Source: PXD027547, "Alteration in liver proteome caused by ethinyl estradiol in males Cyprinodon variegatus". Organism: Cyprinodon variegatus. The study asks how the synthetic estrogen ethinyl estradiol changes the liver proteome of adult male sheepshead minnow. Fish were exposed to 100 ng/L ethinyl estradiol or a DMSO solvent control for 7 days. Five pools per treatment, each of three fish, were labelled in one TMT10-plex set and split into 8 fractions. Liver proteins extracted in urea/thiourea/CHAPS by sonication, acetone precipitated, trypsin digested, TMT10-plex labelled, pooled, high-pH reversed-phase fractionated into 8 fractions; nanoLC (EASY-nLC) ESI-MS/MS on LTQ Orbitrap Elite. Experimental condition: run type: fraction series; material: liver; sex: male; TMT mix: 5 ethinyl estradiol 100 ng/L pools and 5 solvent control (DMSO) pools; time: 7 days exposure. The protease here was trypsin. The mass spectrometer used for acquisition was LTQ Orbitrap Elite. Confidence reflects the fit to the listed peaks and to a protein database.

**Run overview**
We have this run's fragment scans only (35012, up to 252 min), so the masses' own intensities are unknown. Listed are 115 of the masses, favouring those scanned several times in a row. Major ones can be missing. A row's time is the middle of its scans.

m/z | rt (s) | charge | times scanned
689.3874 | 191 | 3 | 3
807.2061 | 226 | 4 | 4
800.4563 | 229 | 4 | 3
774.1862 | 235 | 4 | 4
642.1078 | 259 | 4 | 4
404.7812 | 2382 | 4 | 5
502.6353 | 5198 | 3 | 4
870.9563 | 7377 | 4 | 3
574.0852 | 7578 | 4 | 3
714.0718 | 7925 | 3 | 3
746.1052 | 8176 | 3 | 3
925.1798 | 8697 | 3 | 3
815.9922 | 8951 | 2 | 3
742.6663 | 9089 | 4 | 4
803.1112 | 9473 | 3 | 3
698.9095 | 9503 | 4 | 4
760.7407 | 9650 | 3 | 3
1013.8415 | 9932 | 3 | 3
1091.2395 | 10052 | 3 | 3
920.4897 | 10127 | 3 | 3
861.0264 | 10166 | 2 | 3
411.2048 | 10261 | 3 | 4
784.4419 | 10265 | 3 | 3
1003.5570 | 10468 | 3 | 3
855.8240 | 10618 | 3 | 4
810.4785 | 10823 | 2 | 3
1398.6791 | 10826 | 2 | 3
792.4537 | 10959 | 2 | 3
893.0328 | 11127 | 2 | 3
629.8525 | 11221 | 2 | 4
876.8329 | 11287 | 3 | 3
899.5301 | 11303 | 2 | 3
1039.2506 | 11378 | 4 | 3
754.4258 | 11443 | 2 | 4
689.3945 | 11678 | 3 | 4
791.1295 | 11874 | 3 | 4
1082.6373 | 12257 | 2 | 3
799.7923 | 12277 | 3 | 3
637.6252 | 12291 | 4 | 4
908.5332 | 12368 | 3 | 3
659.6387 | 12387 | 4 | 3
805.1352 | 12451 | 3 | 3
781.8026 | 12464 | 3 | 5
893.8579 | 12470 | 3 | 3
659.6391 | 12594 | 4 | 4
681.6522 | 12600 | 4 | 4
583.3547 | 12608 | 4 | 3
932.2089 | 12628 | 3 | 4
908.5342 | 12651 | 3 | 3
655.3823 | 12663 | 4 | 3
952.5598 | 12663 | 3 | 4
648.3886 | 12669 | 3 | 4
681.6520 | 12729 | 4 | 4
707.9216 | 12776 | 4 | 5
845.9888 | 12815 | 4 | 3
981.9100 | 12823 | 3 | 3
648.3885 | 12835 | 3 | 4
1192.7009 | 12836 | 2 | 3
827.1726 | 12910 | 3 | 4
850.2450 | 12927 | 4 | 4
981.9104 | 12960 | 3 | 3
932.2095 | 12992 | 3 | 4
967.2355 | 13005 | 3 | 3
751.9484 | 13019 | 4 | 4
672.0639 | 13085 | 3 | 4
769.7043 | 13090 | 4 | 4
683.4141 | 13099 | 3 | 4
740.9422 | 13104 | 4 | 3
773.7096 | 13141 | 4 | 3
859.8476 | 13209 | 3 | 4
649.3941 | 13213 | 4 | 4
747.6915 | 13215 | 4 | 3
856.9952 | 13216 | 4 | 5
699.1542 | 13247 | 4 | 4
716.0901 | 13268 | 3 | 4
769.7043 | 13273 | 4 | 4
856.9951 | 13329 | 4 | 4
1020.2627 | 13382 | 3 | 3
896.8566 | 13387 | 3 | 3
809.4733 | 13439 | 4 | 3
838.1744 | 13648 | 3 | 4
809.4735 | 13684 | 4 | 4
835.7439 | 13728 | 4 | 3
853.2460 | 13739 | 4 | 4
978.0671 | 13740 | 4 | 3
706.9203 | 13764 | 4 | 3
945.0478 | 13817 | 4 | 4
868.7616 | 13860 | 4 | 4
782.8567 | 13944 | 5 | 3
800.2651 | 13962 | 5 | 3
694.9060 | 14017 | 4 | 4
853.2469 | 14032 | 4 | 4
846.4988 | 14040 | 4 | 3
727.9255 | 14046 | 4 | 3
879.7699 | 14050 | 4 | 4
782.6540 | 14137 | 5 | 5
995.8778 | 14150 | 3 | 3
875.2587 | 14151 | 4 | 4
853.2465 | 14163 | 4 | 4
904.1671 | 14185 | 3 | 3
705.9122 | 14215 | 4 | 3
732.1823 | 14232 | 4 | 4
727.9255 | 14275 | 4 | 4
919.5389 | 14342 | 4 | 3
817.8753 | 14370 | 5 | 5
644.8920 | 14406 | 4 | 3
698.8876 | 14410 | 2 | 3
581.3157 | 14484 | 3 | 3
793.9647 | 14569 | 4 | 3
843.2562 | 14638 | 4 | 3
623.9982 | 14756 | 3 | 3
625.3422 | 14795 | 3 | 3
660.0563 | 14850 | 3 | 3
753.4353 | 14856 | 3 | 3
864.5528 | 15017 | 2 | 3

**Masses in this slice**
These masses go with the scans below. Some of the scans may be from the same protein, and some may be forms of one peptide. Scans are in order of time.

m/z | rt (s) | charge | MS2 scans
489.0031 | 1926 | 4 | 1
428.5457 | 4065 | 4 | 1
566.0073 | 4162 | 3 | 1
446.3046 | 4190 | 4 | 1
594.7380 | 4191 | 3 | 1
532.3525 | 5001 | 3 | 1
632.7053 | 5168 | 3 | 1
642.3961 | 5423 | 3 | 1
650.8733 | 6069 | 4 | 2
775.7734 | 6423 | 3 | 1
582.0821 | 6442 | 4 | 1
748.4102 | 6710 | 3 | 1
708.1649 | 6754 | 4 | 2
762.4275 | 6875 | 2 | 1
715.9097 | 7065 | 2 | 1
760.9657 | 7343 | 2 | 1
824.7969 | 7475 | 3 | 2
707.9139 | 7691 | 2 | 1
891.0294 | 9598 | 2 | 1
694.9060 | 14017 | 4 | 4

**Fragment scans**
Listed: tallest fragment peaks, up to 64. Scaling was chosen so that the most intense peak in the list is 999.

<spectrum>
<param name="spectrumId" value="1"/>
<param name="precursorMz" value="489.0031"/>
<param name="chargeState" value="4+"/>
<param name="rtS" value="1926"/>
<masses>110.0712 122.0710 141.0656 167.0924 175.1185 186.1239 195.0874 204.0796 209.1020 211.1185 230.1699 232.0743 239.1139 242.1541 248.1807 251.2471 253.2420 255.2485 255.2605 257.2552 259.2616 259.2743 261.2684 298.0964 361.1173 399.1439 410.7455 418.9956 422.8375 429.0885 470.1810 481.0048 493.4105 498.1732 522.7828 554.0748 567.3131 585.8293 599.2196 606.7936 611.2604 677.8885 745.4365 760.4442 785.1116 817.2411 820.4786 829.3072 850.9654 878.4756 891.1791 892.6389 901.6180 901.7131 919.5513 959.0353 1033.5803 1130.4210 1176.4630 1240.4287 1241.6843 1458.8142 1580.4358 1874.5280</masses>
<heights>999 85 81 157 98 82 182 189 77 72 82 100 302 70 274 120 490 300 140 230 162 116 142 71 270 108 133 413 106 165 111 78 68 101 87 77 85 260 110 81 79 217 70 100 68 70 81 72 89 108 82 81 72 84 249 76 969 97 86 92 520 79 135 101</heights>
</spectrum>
Peptide candidates:
- THC[Carbamidomethyl]AEIAHNVSSK[TMT6plex]NR: firm
Explained peaks:
110.0712,imm H
175.1185,y1
204.0796,internal C[Carbamidomethyl]A-CO
209.1020,internal AH
211.1185,a2
230.1699,whole tag
232.0743,internal C[Carbamidomethyl]A
239.1139,b2
298.0964,internal HC[Carbamidomethyl]
361.1173,internal C[Carbamidomethyl]AE
399.1439,b3
410.7455,y5++
470.1810,b4
498.1732,internal HC[Carbamidomethyl]AE
585.8293,y8++
599.2196,b5
677.8885,y10++
820.4786,y5
919.5513,y6
1033.5803,y7
1241.6843,y9

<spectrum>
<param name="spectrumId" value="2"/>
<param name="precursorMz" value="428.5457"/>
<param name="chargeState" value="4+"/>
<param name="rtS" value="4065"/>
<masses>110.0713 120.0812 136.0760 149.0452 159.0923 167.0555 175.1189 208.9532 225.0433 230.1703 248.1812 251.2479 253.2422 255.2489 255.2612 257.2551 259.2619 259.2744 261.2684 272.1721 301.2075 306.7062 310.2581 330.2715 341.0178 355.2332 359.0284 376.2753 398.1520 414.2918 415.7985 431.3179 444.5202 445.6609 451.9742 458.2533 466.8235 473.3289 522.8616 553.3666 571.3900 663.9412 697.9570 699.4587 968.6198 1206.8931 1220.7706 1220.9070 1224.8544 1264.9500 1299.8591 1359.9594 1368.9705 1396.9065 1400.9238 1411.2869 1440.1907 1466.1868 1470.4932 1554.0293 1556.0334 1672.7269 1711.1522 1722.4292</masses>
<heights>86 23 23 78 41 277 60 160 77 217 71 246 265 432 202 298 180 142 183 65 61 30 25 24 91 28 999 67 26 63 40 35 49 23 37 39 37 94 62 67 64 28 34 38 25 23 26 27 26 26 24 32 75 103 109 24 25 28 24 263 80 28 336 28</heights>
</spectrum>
Peptide candidates:
- [TMT6plex]-ALRPLTK[TMT6plex]PK[TMT6plex]: good
Explained peaks:
230.1703,whole tag
301.2075,b1
376.2753,y1
414.2918,b2
415.7985,y3++
473.3289,y2
522.8616,y5++
553.3666,b3-NH3
571.3900,y6++
1711.1522,parent

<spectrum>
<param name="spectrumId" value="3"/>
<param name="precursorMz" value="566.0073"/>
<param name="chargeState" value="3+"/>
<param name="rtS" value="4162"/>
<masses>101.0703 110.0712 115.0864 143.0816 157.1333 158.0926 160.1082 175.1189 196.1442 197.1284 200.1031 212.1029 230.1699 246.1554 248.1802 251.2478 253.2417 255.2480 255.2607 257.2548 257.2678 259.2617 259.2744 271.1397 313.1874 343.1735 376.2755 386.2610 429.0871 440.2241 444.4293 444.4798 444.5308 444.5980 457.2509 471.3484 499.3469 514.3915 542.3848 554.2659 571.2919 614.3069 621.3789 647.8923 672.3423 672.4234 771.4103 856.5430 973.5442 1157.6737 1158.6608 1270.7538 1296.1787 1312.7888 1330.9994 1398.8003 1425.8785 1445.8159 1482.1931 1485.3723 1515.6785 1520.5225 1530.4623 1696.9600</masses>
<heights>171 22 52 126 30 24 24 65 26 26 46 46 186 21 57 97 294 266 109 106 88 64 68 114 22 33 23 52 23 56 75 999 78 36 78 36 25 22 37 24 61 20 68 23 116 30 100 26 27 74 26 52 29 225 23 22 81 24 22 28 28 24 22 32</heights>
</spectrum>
Peptide candidates:
- AAQLAIK[TMT6plex]VTNPNAR: firm
Explained peaks:
101.0703,imm Q
115.0864,a2
143.0816,b2
158.0926,y1-NH3
175.1189,y1
230.1699,whole tag
246.1554,y2
271.1397,b3
313.1874,internal AQL
343.1735,y3-NH3
440.2241,y4-NH3
457.2509,y4
542.3848,internal AIK[TMT6plex]
554.2659,y5-NH3
571.2919,y5
621.3789,y9++
647.8923,y10-H2O++
672.3423,y6
672.4234,internal K[TMT6plex]VTN
771.4103,y7
1312.7888,y10
1425.8785,y11

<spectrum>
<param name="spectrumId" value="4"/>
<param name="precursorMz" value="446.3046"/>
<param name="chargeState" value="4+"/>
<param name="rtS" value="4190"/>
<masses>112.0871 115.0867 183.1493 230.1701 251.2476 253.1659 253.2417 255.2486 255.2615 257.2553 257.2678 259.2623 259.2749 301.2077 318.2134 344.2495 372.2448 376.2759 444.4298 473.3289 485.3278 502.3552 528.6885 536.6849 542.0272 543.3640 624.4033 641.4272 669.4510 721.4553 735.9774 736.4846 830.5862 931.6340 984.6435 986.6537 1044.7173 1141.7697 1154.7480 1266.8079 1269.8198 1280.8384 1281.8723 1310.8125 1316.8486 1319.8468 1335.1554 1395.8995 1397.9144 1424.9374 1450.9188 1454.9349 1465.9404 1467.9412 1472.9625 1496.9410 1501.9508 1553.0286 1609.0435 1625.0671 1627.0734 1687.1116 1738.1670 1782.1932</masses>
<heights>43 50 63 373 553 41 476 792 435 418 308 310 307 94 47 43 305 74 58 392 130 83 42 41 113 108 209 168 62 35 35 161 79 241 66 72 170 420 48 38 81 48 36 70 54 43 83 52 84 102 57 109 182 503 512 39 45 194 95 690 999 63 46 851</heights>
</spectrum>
Compared with scan 2, this peptide measures about 71.04 Da heavier. Shared peaks include scan 2's b1, y1 and y2. Moved by the same mass: scan 2's b2 to 485.3278 (b3 here).
Peptide candidates:
- [TMT6plex]-AALRPLTK[TMT6plex]PK[TMT6plex]: firm
Explained peaks:
112.0871,imm R-NH3
230.1701,whole tag
301.2077,b1
344.2495,a2
372.2448,b2
376.2759,y1
473.3289,y2
485.3278,b3
624.4033,b4-NH3
641.4272,b4
721.4553,b5-NH3
830.5862,y3
931.6340,y4
1044.7173,y5
1141.7697,y6
1280.8384,y7-NH3
1782.1932,parent

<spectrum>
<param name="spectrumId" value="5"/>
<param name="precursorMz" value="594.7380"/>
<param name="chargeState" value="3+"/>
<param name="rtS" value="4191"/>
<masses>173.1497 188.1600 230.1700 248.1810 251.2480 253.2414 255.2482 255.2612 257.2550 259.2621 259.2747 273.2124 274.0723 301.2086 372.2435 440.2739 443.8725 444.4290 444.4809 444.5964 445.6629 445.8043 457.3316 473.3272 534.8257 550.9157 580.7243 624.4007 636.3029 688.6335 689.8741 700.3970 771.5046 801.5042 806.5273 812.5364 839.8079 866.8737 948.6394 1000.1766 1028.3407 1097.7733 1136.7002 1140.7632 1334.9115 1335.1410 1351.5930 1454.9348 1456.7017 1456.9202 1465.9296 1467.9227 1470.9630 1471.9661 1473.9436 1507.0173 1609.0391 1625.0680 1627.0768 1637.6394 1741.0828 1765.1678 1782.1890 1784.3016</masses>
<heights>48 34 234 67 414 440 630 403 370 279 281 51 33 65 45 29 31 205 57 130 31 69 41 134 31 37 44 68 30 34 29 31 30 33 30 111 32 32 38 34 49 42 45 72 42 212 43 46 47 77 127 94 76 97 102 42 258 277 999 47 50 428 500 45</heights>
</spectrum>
The same neutral mass as scan 4, in a different charge state and at about the same time. Recurring here: scan 4's b1, b2 and y2.
Peptide candidates:
- [TMT6plex]-AALRPLTK[TMT6plex]PK[TMT6plex]: good
Explained peaks:
230.1700,whole tag
273.2124,a1
301.2086,b1
372.2435,b2
457.3316,a3
473.3272,y2
624.4007,b4-NH3
1782.1890,parent

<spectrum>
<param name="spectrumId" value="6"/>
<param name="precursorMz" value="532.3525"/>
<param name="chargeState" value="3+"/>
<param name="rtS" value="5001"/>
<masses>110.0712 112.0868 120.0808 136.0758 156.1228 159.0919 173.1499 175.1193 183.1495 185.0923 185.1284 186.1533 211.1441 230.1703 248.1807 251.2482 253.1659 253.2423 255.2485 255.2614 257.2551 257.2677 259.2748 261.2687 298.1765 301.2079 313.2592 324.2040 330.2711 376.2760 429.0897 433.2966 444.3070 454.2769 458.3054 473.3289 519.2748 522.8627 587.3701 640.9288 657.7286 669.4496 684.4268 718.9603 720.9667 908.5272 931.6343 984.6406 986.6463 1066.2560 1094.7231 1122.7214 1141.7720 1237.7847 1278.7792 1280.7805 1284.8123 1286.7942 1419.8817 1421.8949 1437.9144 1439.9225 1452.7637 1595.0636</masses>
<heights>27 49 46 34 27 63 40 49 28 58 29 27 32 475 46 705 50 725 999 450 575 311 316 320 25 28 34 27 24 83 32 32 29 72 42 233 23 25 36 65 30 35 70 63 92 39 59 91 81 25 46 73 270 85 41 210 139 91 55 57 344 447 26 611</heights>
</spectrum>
Relative to scan 4, this peptide measures about 187.15 Da lighter. The peaks in common include that scan's y1, y2, y4 and y6. Moved by the same mass: scan 4's b2 to 185.0923, b3 to 298.1765, b4 to 454.2769.
Peptide candidates:
- [Acetyl]-AALRPLTK[TMT6plex]PK[TMT6plex]: good
Explained peaks:
112.0868,imm R-NH3
185.0923,b2
230.1703,whole tag
298.1765,b3
376.2760,y1
433.2966,y7+++
454.2769,b4
473.3289,y2
522.8627,y5++
640.9288,y7-NH3++
931.6343,y4
1094.7231,a8
1122.7214,b8
1141.7720,y6

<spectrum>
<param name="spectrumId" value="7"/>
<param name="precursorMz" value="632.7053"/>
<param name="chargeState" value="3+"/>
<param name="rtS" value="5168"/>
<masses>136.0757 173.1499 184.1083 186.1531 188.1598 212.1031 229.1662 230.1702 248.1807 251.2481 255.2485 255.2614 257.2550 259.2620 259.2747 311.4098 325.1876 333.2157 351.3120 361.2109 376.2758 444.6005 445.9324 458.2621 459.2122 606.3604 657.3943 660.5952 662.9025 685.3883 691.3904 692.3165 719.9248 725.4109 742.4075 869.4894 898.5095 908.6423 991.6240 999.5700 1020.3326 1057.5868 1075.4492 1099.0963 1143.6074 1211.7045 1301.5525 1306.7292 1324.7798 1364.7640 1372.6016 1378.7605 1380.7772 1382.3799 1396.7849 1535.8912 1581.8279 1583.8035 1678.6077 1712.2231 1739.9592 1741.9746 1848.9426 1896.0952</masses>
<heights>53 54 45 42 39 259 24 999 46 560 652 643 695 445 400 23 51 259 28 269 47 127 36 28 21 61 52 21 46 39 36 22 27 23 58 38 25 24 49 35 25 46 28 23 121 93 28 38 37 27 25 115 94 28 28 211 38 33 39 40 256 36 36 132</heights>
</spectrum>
Peptide candidates:
- [TMT6plex]-MPNIGYGSNK[TMT6plex]K[TMT6plex]: firm
Explained peaks:
136.0757,imm Y
230.1702,whole tag
333.2157,a1
361.2109,b1
376.2758,y1
458.2621,b2
606.3604,y7++
657.3943,a4
662.9025,y8++
685.3883,b4
719.9248,y9++
742.4075,b5
991.6240,y5
1211.7045,y7
1324.7798,y8
1535.8912,y10
1896.0952,parent

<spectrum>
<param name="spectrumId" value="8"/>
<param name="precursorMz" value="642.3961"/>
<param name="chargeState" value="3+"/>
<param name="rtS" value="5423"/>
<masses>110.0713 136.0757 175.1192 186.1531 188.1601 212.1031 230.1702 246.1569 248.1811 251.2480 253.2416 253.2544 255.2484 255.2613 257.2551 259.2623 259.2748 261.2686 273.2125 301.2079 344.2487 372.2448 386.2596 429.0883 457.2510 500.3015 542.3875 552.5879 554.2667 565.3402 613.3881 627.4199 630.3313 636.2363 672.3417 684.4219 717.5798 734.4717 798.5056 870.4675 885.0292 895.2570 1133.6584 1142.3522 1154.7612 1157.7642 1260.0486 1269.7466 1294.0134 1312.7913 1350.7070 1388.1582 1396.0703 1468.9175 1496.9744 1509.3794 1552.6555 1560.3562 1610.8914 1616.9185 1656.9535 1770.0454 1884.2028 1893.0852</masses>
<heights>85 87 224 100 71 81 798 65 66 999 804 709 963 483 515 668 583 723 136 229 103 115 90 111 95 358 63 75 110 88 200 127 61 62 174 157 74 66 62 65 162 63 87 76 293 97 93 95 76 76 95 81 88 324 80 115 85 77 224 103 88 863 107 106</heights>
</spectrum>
Against scan 3, this peptide measures about 229.17 Da heavier. Shared peaks include that scan's y1, y2, y4, y6 and y10. Shifted by that mass: that scan's b2 to 372.2448, b3 to 500.3015.
Peptide candidates:
- [TMT6plex]-AAQLAIK[TMT6plex]VTNPNAR: firm
Explained peaks:
175.1192,y1
230.1702,whole tag
246.1569,y2
273.2125,a1
301.2079,b1
344.2487,a2
372.2448,b2
457.2510,y4
500.3015,b3
554.2667,y5-NH3
613.3881,b4
627.4199,b8++
672.3417,y6
684.4219,b5
1154.7612,b7
1312.7913,y10
1468.9175,b10

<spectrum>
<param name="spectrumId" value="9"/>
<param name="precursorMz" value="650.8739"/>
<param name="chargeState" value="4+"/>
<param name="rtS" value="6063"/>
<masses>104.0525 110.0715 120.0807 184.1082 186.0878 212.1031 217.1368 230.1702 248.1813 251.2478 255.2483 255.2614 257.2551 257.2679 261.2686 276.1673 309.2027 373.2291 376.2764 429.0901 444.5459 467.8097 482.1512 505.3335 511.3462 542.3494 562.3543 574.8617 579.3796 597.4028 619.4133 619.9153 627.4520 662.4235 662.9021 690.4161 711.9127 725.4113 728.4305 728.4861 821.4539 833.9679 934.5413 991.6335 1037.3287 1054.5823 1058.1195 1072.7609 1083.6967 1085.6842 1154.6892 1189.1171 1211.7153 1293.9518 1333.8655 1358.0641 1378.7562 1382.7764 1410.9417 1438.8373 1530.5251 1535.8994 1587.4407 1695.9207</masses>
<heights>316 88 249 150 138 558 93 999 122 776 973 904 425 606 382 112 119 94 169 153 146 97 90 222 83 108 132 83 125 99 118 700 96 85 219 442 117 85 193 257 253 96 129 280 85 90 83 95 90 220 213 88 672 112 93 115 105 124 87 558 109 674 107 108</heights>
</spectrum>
Against scan 7, the neutral mass is about 704.37 Da heavier. Recurring here: scan 7's y1, y5, y7, y8++ and y10.
Peptide candidates:
- FK[TMT6plex]GQMLMPNIGYGSNK[TMT6plex]K[TMT6plex]: firm
Explained peaks:
104.0525,imm M
120.0807,imm F
230.1702,whole tag
376.2764,y1
467.8097,y4++
505.3335,b2
562.3543,b3
662.4235,a4
662.9021,y8++
690.4161,b4
821.4539,b5
833.9679,y11++
934.5413,b6
991.6335,y5
1154.6892,y6
1211.7153,y7
1438.8373,y9
1535.8994,y10

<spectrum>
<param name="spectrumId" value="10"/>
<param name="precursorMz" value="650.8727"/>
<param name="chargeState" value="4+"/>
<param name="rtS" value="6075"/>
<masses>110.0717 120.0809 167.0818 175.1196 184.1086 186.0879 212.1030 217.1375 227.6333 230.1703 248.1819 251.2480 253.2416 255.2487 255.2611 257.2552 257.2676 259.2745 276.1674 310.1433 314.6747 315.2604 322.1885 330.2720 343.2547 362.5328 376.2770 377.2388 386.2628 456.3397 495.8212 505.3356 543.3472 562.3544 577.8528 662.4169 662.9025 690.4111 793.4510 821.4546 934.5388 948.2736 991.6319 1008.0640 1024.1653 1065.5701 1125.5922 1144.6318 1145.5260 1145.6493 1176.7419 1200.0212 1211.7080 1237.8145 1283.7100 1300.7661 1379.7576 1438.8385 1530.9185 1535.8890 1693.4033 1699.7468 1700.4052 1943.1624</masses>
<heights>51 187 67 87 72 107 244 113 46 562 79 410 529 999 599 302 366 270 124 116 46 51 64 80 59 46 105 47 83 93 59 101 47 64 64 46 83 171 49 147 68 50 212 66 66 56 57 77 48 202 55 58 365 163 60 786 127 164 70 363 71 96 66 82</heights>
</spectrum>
The same precursor as scan 9 and at about the same time. The peaks in common include scan 9's b5, b6, y1, y5, y7, y8++, y9 and y10.
Peptide candidates:
- FK[TMT6plex]GQMLMPNIGYGSNK[TMT6plex]K[TMT6plex]: firm
Explained peaks:
120.0809,imm F
230.1703,whole tag
376.2770,y1
505.3356,b2
543.3472,internal K[TMT6plex]GQ
562.3544,b3
577.8528,y6++
662.4169,a4
662.9025,y8++
690.4111,b4
821.4546,b5
934.5388,b6
991.6319,y5
1065.5701,b7
1144.6318,b8-H2O
1211.7080,y7
1438.8385,y9
1535.8890,y10

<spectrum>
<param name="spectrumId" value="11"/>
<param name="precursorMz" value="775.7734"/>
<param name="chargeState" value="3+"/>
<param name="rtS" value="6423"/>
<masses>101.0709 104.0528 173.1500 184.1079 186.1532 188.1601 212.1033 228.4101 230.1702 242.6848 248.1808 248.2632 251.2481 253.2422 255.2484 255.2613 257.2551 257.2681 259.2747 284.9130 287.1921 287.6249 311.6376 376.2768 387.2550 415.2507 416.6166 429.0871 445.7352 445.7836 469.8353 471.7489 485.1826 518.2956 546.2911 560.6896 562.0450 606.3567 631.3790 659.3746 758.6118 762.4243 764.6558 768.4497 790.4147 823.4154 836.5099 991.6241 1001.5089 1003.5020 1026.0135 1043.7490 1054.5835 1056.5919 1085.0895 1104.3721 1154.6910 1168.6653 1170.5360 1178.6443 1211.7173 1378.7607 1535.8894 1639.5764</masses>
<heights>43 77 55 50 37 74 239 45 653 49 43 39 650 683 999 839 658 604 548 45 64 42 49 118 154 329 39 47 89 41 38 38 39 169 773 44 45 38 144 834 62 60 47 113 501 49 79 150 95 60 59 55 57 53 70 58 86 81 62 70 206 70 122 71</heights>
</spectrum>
Relative to scan 10, this peptide measures about 275.16 Da lighter. Shared peaks include that scan's y1, y5, y7 and y10. Shifted by that mass: that scan's b3 to 287.1921 (b1 here), b4 to 415.2507 (b2 here), b5 to 546.2911 (b3 here), b6 to 659.3746 (b4 here), b7 to 790.4147 (b5 here).
Peptide candidates:
- [TMT6plex]-GQMLMPNIGYGSNK[TMT6plex]K[TMT6plex]: firm
Explained peaks:
101.0709,imm Q
104.0528,imm M
230.1702,whole tag
287.1921,b1
376.2768,y1
387.2550,a2
415.2507,b2
518.2956,a3
546.2911,b3
606.3567,y7++
631.3790,a4
659.3746,b4
762.4243,a5
768.4497,y10++
790.4147,b5
991.6241,y5
1001.5089,b7
1154.6910,y6
1211.7173,y7
1535.8894,y10

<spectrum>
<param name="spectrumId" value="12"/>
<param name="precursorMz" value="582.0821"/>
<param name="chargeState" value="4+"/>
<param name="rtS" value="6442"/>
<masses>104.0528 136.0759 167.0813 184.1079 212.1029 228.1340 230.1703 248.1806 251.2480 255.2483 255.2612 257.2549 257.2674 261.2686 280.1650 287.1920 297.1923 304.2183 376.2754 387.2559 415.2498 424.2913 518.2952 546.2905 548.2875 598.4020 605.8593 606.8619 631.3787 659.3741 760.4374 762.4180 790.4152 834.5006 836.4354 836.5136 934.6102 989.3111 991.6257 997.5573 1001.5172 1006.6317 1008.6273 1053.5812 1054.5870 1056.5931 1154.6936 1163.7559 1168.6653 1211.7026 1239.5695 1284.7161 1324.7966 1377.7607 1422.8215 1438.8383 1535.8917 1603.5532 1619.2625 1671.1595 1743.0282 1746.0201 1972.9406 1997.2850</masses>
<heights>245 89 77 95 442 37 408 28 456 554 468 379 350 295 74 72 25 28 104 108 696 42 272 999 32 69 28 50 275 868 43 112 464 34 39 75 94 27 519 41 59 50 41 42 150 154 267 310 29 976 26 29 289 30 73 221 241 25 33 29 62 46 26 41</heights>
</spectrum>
Same neutral mass as scan 11, in a different charge state and at about the same time. Recurring here: that scan's b4, b5, b7, y1, y5, y6, y7 and y10.
Peptide candidates:
- [TMT6plex]-GQMLMPNIGYGSNK[TMT6plex]K[TMT6plex]: firm
Explained peaks:
104.0528,imm M
136.0759,imm Y
184.1079,internal PN-CO
212.1029,internal PN
228.1340,internal NI
230.1703,whole tag
287.1920,b1
376.2754,y1
387.2559,a2
415.2498,b2
424.2913,y3++
518.2952,a3
546.2905,b3
631.3787,a4
659.3741,b4
762.4180,a5
790.4152,b5
934.6102,y4
991.6257,y5
1001.5172,b7
1154.6936,y6
1211.7026,y7
1324.7966,y8
1438.8383,y9
1535.8917,y10

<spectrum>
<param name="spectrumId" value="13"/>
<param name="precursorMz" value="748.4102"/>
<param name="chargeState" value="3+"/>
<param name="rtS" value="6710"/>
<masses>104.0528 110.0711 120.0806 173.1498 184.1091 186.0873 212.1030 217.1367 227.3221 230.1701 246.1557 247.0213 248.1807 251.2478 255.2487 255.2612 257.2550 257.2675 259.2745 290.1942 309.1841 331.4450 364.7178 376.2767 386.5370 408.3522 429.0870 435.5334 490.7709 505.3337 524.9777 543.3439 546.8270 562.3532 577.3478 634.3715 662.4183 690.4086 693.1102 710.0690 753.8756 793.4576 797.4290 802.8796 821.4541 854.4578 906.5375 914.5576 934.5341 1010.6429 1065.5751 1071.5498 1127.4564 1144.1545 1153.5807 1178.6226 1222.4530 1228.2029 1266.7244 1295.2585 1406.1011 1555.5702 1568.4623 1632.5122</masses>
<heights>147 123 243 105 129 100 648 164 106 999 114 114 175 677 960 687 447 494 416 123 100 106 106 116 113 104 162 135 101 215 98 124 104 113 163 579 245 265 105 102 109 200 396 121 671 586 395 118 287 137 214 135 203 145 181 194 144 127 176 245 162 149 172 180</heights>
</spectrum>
Relative to scan 10, this peptide measures about 357.25 Da lighter. Shared peaks include scan 10's b2, b3, b4, b5, b6, b7 and y1. Moved by the same mass: that scan's y5 to 634.3715 (y4 here), y7 to 854.4578 (y6 here), y10 to 1178.6226 (y9 here).
Peptide candidates:
- FK[TMT6plex]GQMLMPNIGYGSNK[TMT6plex]: firm
Explained peaks:
104.0528,imm M
120.0806,imm F
230.1701,whole tag
376.2767,y1
505.3337,b2
543.3439,internal K[TMT6plex]GQ
562.3532,b3
577.3478,y3
634.3715,y4
662.4183,a4
690.4086,b4
793.4576,a5
797.4290,y5
821.4541,b5
854.4578,y6
906.5375,a6
934.5341,b6
1065.5751,b7
1178.6226,y9

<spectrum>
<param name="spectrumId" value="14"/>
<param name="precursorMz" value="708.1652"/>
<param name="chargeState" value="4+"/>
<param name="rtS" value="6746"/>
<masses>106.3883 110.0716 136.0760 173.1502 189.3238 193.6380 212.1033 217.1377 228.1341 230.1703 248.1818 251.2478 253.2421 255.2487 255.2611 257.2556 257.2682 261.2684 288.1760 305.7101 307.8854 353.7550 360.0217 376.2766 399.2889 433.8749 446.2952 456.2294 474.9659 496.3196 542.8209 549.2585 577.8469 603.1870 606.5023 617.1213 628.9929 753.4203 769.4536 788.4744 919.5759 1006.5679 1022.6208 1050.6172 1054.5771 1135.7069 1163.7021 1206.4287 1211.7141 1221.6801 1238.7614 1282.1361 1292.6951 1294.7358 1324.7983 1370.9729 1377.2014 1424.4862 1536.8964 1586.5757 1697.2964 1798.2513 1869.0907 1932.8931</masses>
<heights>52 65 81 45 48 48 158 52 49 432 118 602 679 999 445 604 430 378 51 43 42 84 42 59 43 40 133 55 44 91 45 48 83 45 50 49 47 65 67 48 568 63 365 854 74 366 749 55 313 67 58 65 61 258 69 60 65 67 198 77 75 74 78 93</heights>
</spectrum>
Against scan 9, the neutral mass is about 229.17 Da heavier. Shared peaks include that scan's y1 and y7. Moved by the same mass: scan 9's b4 to 919.5759, b5 to 1050.6172, b6 to 1163.7021.
Peptide candidates:
- [TMT6plex]-FK[TMT6plex]GQMLMPNIGYGSNK[TMT6plex]K[TMT6plex]: firm
Explained peaks:
136.0760,imm Y
230.1703,whole tag
376.2766,y1
456.2294,internal LMPN
496.3196,y5++
577.8469,y6++
753.4203,b9++
919.5759,b4
1022.6208,a5
1050.6172,b5
1135.7069,a6
1163.7021,b6
1211.7141,y7
1294.7358,b7
1324.7983,y8

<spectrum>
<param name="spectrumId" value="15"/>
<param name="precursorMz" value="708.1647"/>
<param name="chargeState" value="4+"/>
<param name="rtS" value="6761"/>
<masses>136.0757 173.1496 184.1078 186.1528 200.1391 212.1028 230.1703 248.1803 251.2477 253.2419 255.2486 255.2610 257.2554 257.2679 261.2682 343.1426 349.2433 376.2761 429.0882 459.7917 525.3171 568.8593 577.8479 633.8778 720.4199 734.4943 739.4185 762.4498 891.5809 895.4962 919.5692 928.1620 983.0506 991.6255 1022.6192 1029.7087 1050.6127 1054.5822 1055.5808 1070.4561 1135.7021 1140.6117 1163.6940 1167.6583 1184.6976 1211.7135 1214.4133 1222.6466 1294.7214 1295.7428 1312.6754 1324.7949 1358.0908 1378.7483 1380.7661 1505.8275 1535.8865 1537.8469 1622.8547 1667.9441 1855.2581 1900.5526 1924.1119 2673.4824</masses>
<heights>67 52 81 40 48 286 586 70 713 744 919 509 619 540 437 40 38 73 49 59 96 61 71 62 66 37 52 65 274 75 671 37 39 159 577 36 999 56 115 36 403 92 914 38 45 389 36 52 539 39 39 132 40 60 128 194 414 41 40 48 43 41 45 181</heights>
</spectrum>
The same precursor as scan 14 and at about the same time. Shared peaks include scan 14's b4, b5, b6, y1, y6++, y7 and y8.
Peptide candidates:
- [TMT6plex]-FK[TMT6plex]GQMLMPNIGYGSNK[TMT6plex]K[TMT6plex]: firm
Explained peaks:
136.0757,imm Y
230.1703,whole tag
343.1426,internal MPN
349.2433,a1
376.2761,y1
577.8479,y6++
734.4943,b2
891.5809,a4
919.5692,b4
991.6255,y5
1022.6192,a5
1050.6127,b5
1135.7021,a6
1163.6940,b6
1211.7135,y7
1324.7949,y8
1505.8275,b9
1535.8865,y10

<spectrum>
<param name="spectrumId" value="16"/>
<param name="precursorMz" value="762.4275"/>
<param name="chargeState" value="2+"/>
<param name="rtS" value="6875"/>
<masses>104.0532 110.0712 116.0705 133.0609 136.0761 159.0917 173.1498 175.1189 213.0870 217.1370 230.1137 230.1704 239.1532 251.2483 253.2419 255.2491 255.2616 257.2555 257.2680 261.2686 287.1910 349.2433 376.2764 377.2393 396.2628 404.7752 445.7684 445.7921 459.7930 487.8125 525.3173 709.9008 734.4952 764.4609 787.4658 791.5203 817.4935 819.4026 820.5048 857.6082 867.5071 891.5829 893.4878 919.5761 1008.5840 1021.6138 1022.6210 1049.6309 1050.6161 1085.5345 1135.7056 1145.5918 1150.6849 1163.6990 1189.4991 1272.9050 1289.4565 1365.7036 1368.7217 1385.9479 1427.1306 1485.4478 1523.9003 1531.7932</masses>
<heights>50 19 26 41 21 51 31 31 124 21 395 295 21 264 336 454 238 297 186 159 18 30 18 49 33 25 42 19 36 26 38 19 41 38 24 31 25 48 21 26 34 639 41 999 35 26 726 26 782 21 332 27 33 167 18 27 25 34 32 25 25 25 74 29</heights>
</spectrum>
Compared with scan 15, this peptide measures about 1305.79 Da lighter. The peaks in common include that scan's b2, b4, b5 and b6.
Peptide candidates:
- [TMT6plex]-FK[TMT6plex]GQMLMPN: firm
Explained peaks:
104.0532,imm M
133.0609,y1
213.0870,y2-NH3
230.1137,y2
230.1704,whole tag
349.2433,a1
377.2393,b1
734.4952,b2
791.5203,b3
891.5829,a4
919.5761,b4
1022.6210,a5
1050.6161,b5
1135.7056,a6
1163.6990,b6

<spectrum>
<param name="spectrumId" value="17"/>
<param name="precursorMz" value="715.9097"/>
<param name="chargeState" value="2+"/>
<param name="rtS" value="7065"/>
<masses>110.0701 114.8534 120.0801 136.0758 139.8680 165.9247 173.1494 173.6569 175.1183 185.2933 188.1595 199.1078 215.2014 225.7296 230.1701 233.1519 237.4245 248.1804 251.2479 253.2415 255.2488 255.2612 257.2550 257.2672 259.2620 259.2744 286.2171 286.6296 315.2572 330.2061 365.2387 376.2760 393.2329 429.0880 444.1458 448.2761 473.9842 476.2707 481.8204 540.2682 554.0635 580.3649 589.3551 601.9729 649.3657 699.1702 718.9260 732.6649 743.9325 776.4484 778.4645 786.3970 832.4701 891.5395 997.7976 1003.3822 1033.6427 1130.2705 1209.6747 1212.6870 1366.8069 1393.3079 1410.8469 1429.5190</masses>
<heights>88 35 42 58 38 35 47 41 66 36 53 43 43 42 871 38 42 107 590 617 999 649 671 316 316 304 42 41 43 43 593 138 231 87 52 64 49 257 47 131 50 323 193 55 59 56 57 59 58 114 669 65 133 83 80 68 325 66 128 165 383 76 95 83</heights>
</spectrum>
Peptide candidates:
- [TMT6plex]-YM[Oxidation]LPTGFK[TMT6plex]: firm
Explained peaks:
120.0801,imm F
136.0758,imm Y
230.1701,whole tag
365.2387,a1
376.2760,y1
393.2329,b1
476.2707,b2-CH4SO
540.2682,b2
580.3649,y3
589.3551,b3-CH4SO
778.4645,y5

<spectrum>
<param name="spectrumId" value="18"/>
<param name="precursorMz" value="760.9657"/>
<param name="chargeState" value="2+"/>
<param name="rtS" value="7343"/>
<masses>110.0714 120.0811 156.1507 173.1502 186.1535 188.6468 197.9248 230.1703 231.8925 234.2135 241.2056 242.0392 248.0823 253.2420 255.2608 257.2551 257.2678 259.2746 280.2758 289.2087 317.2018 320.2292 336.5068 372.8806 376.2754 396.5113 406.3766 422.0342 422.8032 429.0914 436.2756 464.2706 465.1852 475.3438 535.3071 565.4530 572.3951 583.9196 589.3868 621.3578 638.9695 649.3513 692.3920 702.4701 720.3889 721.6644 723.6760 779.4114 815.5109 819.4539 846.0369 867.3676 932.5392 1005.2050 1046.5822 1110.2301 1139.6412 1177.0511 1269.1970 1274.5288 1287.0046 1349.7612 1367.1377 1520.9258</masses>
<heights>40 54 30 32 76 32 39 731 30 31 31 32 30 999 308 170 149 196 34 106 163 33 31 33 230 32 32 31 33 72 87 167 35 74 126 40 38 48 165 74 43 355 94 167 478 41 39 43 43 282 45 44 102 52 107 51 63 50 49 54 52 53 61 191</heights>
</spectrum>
Peptide candidates:
- [TMT6plex]-SFANAVLNVK[TMT6plex]: firm
Explained peaks:
120.0811,imm F
230.1703,whole tag
289.2087,a1
317.2018,b1
376.2754,y1
436.2756,a2
464.2706,b2
475.3438,y2
535.3071,b3
589.3868,y3
621.3578,a4
649.3513,b4
692.3920,a5
702.4701,y4
720.3889,b5
819.4539,b6
932.5392,b7
1046.5822,b8
1520.9258,parent

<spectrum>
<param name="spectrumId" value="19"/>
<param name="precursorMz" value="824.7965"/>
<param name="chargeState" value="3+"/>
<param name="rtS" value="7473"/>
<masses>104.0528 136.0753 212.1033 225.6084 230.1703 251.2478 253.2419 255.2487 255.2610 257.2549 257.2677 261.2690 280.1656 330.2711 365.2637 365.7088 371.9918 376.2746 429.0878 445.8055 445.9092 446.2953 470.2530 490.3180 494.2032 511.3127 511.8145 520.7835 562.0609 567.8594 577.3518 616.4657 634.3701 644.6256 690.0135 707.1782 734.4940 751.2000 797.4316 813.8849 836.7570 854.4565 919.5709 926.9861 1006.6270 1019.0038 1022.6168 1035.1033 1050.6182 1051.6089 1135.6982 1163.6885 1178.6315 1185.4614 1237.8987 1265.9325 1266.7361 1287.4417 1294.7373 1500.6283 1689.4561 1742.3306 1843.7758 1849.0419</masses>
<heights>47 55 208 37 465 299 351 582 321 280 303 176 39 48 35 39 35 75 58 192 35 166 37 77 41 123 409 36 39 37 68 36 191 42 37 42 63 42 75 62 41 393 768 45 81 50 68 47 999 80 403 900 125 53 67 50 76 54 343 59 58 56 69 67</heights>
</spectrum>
Compared with scan 13, the neutral mass is about 229.16 Da heavier. Shared peaks include scan 13's y1, y3, y4, y5, y6 and y9. Moved by the same mass: scan 13's b2 to 734.4940, b4 to 919.5709, b5 to 1050.6182, b6 to 1163.6885, b7 to 1294.7373.
Peptide candidates:
- [TMT6plex]-FK[TMT6plex]GQMLMPNIGYGSNK[TMT6plex]: firm
Explained peaks:
104.0528,imm M
136.0753,imm Y
212.1033,internal PN
230.1703,whole tag
376.2746,y1
490.3180,y2
577.3518,y3
634.3701,y4
734.4940,b2
797.4316,y5
854.4565,y6
919.5709,b4
1022.6168,a5
1050.6182,b5
1135.6982,a6
1163.6885,b6
1178.6315,y9
1266.7361,a7
1294.7373,b7

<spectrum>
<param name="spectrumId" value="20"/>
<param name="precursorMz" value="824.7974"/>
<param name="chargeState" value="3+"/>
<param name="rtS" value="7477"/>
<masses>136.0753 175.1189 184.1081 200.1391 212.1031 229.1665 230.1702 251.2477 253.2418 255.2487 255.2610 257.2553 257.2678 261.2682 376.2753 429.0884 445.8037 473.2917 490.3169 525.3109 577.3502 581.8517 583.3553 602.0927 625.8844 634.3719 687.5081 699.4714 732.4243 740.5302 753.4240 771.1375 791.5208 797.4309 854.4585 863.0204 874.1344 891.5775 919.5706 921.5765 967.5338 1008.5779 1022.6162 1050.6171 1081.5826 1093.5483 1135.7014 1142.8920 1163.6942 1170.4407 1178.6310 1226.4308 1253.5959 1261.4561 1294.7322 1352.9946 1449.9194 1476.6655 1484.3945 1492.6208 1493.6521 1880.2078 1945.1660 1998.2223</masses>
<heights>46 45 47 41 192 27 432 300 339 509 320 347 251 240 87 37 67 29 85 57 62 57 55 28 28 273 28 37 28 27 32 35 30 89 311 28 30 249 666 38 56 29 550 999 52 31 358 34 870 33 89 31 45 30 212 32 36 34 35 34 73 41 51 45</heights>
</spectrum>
The same precursor as scan 19 and at about the same time. Recurring here: that scan's b7, y1, y2, y3, y4, y5, y6 and y9.
Peptide candidates:
- [TMT6plex]-FK[TMT6plex]GQMLMPNIGYGSNK[TMT6plex]: firm
Explained peaks:
136.0753,imm Y
184.1081,internal PN-CO
212.1031,internal PN
230.1702,whole tag
376.2753,y1
473.2917,y2-NH3
490.3169,y2
577.3502,y3
634.3719,y4
753.4240,b9++
791.5208,b3
797.4309,y5
854.4585,y6
891.5775,a4
919.5706,b4
967.5338,y7
1022.6162,a5
1050.6171,b5
1081.5826,y8
1135.7014,a6
1163.6942,b6
1178.6310,y9
1294.7322,b7

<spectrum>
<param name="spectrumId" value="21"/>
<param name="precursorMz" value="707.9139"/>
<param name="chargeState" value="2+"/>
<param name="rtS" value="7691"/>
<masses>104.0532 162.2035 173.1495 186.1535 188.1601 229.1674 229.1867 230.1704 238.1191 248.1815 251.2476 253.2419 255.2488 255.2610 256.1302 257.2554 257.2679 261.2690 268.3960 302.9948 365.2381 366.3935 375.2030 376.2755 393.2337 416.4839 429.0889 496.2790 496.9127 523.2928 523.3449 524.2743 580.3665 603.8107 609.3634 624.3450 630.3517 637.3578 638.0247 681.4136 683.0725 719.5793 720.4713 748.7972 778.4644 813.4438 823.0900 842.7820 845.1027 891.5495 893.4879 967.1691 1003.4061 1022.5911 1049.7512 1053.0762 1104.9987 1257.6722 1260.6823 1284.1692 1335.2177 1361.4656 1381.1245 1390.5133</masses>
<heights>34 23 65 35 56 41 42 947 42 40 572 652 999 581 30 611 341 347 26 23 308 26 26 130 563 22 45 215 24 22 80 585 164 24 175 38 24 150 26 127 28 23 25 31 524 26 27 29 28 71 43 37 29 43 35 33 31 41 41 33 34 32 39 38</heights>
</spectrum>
Relative to scan 17, this peptide measures about 15.99 Da lighter. Shared peaks include that scan's b1, y1, y3 and y5. Shifted by that mass: scan 17's b2 to 524.2743.
Peptide candidates:
- [TMT6plex]-YMLPTGFK[TMT6plex]: firm
Explained peaks:
104.0532,imm M
230.1704,whole tag
238.1191,internal PTG-H2O
256.1302,internal PTG
365.2381,a1
376.2755,y1
393.2337,b1
496.2790,a2
523.3449,y2
524.2743,b2
580.3665,y3
609.3634,a3
637.3578,b3
681.4136,y4
778.4644,y5
891.5495,y6
1022.5911,y7

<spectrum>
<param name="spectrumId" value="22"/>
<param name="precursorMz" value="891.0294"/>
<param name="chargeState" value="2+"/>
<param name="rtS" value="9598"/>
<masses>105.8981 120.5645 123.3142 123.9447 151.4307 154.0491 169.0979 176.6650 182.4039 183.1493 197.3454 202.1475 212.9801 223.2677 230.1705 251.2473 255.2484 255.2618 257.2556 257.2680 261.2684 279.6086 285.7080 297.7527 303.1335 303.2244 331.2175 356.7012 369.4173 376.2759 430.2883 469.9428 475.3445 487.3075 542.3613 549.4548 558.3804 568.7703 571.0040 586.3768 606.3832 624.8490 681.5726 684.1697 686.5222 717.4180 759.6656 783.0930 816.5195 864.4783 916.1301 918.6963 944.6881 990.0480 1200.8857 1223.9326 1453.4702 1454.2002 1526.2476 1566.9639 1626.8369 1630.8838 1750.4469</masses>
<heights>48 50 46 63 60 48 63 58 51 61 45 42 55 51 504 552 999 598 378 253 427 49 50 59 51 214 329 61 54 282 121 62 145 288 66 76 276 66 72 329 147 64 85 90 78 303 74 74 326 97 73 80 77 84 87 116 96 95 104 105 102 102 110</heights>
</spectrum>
Peptide candidates: none found

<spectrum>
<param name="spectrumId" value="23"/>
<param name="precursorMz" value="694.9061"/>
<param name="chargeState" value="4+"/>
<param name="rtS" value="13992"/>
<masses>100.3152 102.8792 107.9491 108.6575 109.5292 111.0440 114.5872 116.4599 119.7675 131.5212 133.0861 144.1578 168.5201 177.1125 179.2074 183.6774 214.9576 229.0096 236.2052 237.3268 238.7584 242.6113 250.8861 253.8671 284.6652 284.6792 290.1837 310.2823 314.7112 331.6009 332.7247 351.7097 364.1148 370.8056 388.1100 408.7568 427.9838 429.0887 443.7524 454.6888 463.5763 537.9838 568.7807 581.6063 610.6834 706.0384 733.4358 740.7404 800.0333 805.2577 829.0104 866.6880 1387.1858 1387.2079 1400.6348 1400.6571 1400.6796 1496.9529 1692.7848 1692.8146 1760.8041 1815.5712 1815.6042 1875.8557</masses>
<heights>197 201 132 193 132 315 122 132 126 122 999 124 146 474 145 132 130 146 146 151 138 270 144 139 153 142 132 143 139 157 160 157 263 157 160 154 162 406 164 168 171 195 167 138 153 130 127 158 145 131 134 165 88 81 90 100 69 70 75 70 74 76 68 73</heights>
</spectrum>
Peptide candidates: unidentified

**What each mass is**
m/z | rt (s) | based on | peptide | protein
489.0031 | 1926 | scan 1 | THC[Carbamidomethyl]AEIAHNVSSK[TMT6plex]NR | 60S ribosomal protein L32 (A0A3Q2CX18)
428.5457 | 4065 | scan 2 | [TMT6plex]-ALRPLTK[TMT6plex]PK[TMT6plex] | 60S ribosomal protein L32 (A0A3Q2CX18)
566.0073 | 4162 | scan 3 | AAQLAIK[TMT6plex]VTNPNAR | 60S ribosomal protein L32 (A0A3Q2CX18)
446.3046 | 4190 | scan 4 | [TMT6plex]-AALRPLTK[TMT6plex]PK[TMT6plex] | 60S ribosomal protein L32 (A0A3Q2CX18)
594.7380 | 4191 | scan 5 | [TMT6plex]-AALRPLTK[TMT6plex]PK[TMT6plex] | 60S ribosomal protein L32 (A0A3Q2CX18)
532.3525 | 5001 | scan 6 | [Acetyl]-AALRPLTK[TMT6plex]PK[TMT6plex] | 60S ribosomal protein L32 (A0A3Q2CX18)
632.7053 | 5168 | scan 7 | [TMT6plex]-MPNIGYGSNK[TMT6plex]K[TMT6plex] | 60S ribosomal protein L32 (A0A3Q2CX18)
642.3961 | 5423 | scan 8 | [TMT6plex]-AAQLAIK[TMT6plex]VTNPNAR | 60S ribosomal protein L32 (A0A3Q2CX18)
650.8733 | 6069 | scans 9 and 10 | FK[TMT6plex]GQMLMPNIGYGSNK[TMT6plex]K[TMT6plex] | 60S ribosomal protein L32 (A0A3Q2CX18)
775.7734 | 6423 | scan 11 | [TMT6plex]-GQMLMPNIGYGSNK[TMT6plex]K[TMT6plex] | 60S ribosomal protein L32 (A0A3Q2CX18)
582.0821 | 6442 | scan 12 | [TMT6plex]-GQMLMPNIGYGSNK[TMT6plex]K[TMT6plex] | 60S ribosomal protein L32 (A0A3Q2CX18)
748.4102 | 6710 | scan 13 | FK[TMT6plex]GQMLMPNIGYGSNK[TMT6plex] | 60S ribosomal protein L32 (A0A3Q2CX18)
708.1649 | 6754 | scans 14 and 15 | [TMT6plex]-FK[TMT6plex]GQMLMPNIGYGSNK[TMT6plex]K[TMT6plex] | 60S ribosomal protein L32 (A0A3Q2CX18)
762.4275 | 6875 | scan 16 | [TMT6plex]-FK[TMT6plex]GQMLMPN | 60S ribosomal protein L32 (A0A3Q2CX18)
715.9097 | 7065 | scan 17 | [TMT6plex]-YM[Oxidation]LPTGFK[TMT6plex] | 60S ribosomal protein L32 (A0A3Q2CX18)
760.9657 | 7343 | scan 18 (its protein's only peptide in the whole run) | [TMT6plex]-SFANAVLNVK[TMT6plex] | Basement membrane-specific heparan sulfate proteoglycan core protein-like (A0A3Q2DKG6) (rests on one peptide)
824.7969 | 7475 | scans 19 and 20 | [TMT6plex]-FK[TMT6plex]GQMLMPNIGYGSNK[TMT6plex] | 60S ribosomal protein L32 (A0A3Q2CX18)
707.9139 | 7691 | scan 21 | [TMT6plex]-YMLPTGFK[TMT6plex] | 60S ribosomal protein L32 (A0A3Q2CX18)
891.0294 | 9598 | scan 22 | not assigned | -
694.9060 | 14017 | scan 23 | not assigned | -

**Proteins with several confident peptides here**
- Scans 1, 2, 3, 4, 5, 6, 7, 8, 9, 10, 11, 12, 13, 14, 15, 16, 17, 19, 20 and 21: 10 peptides of 60S ribosomal protein L32 (A0A3Q2CX18). These scans cover residues 2-11, 49-65, 68-75, 94-108 and 115-128 of its 135 residues.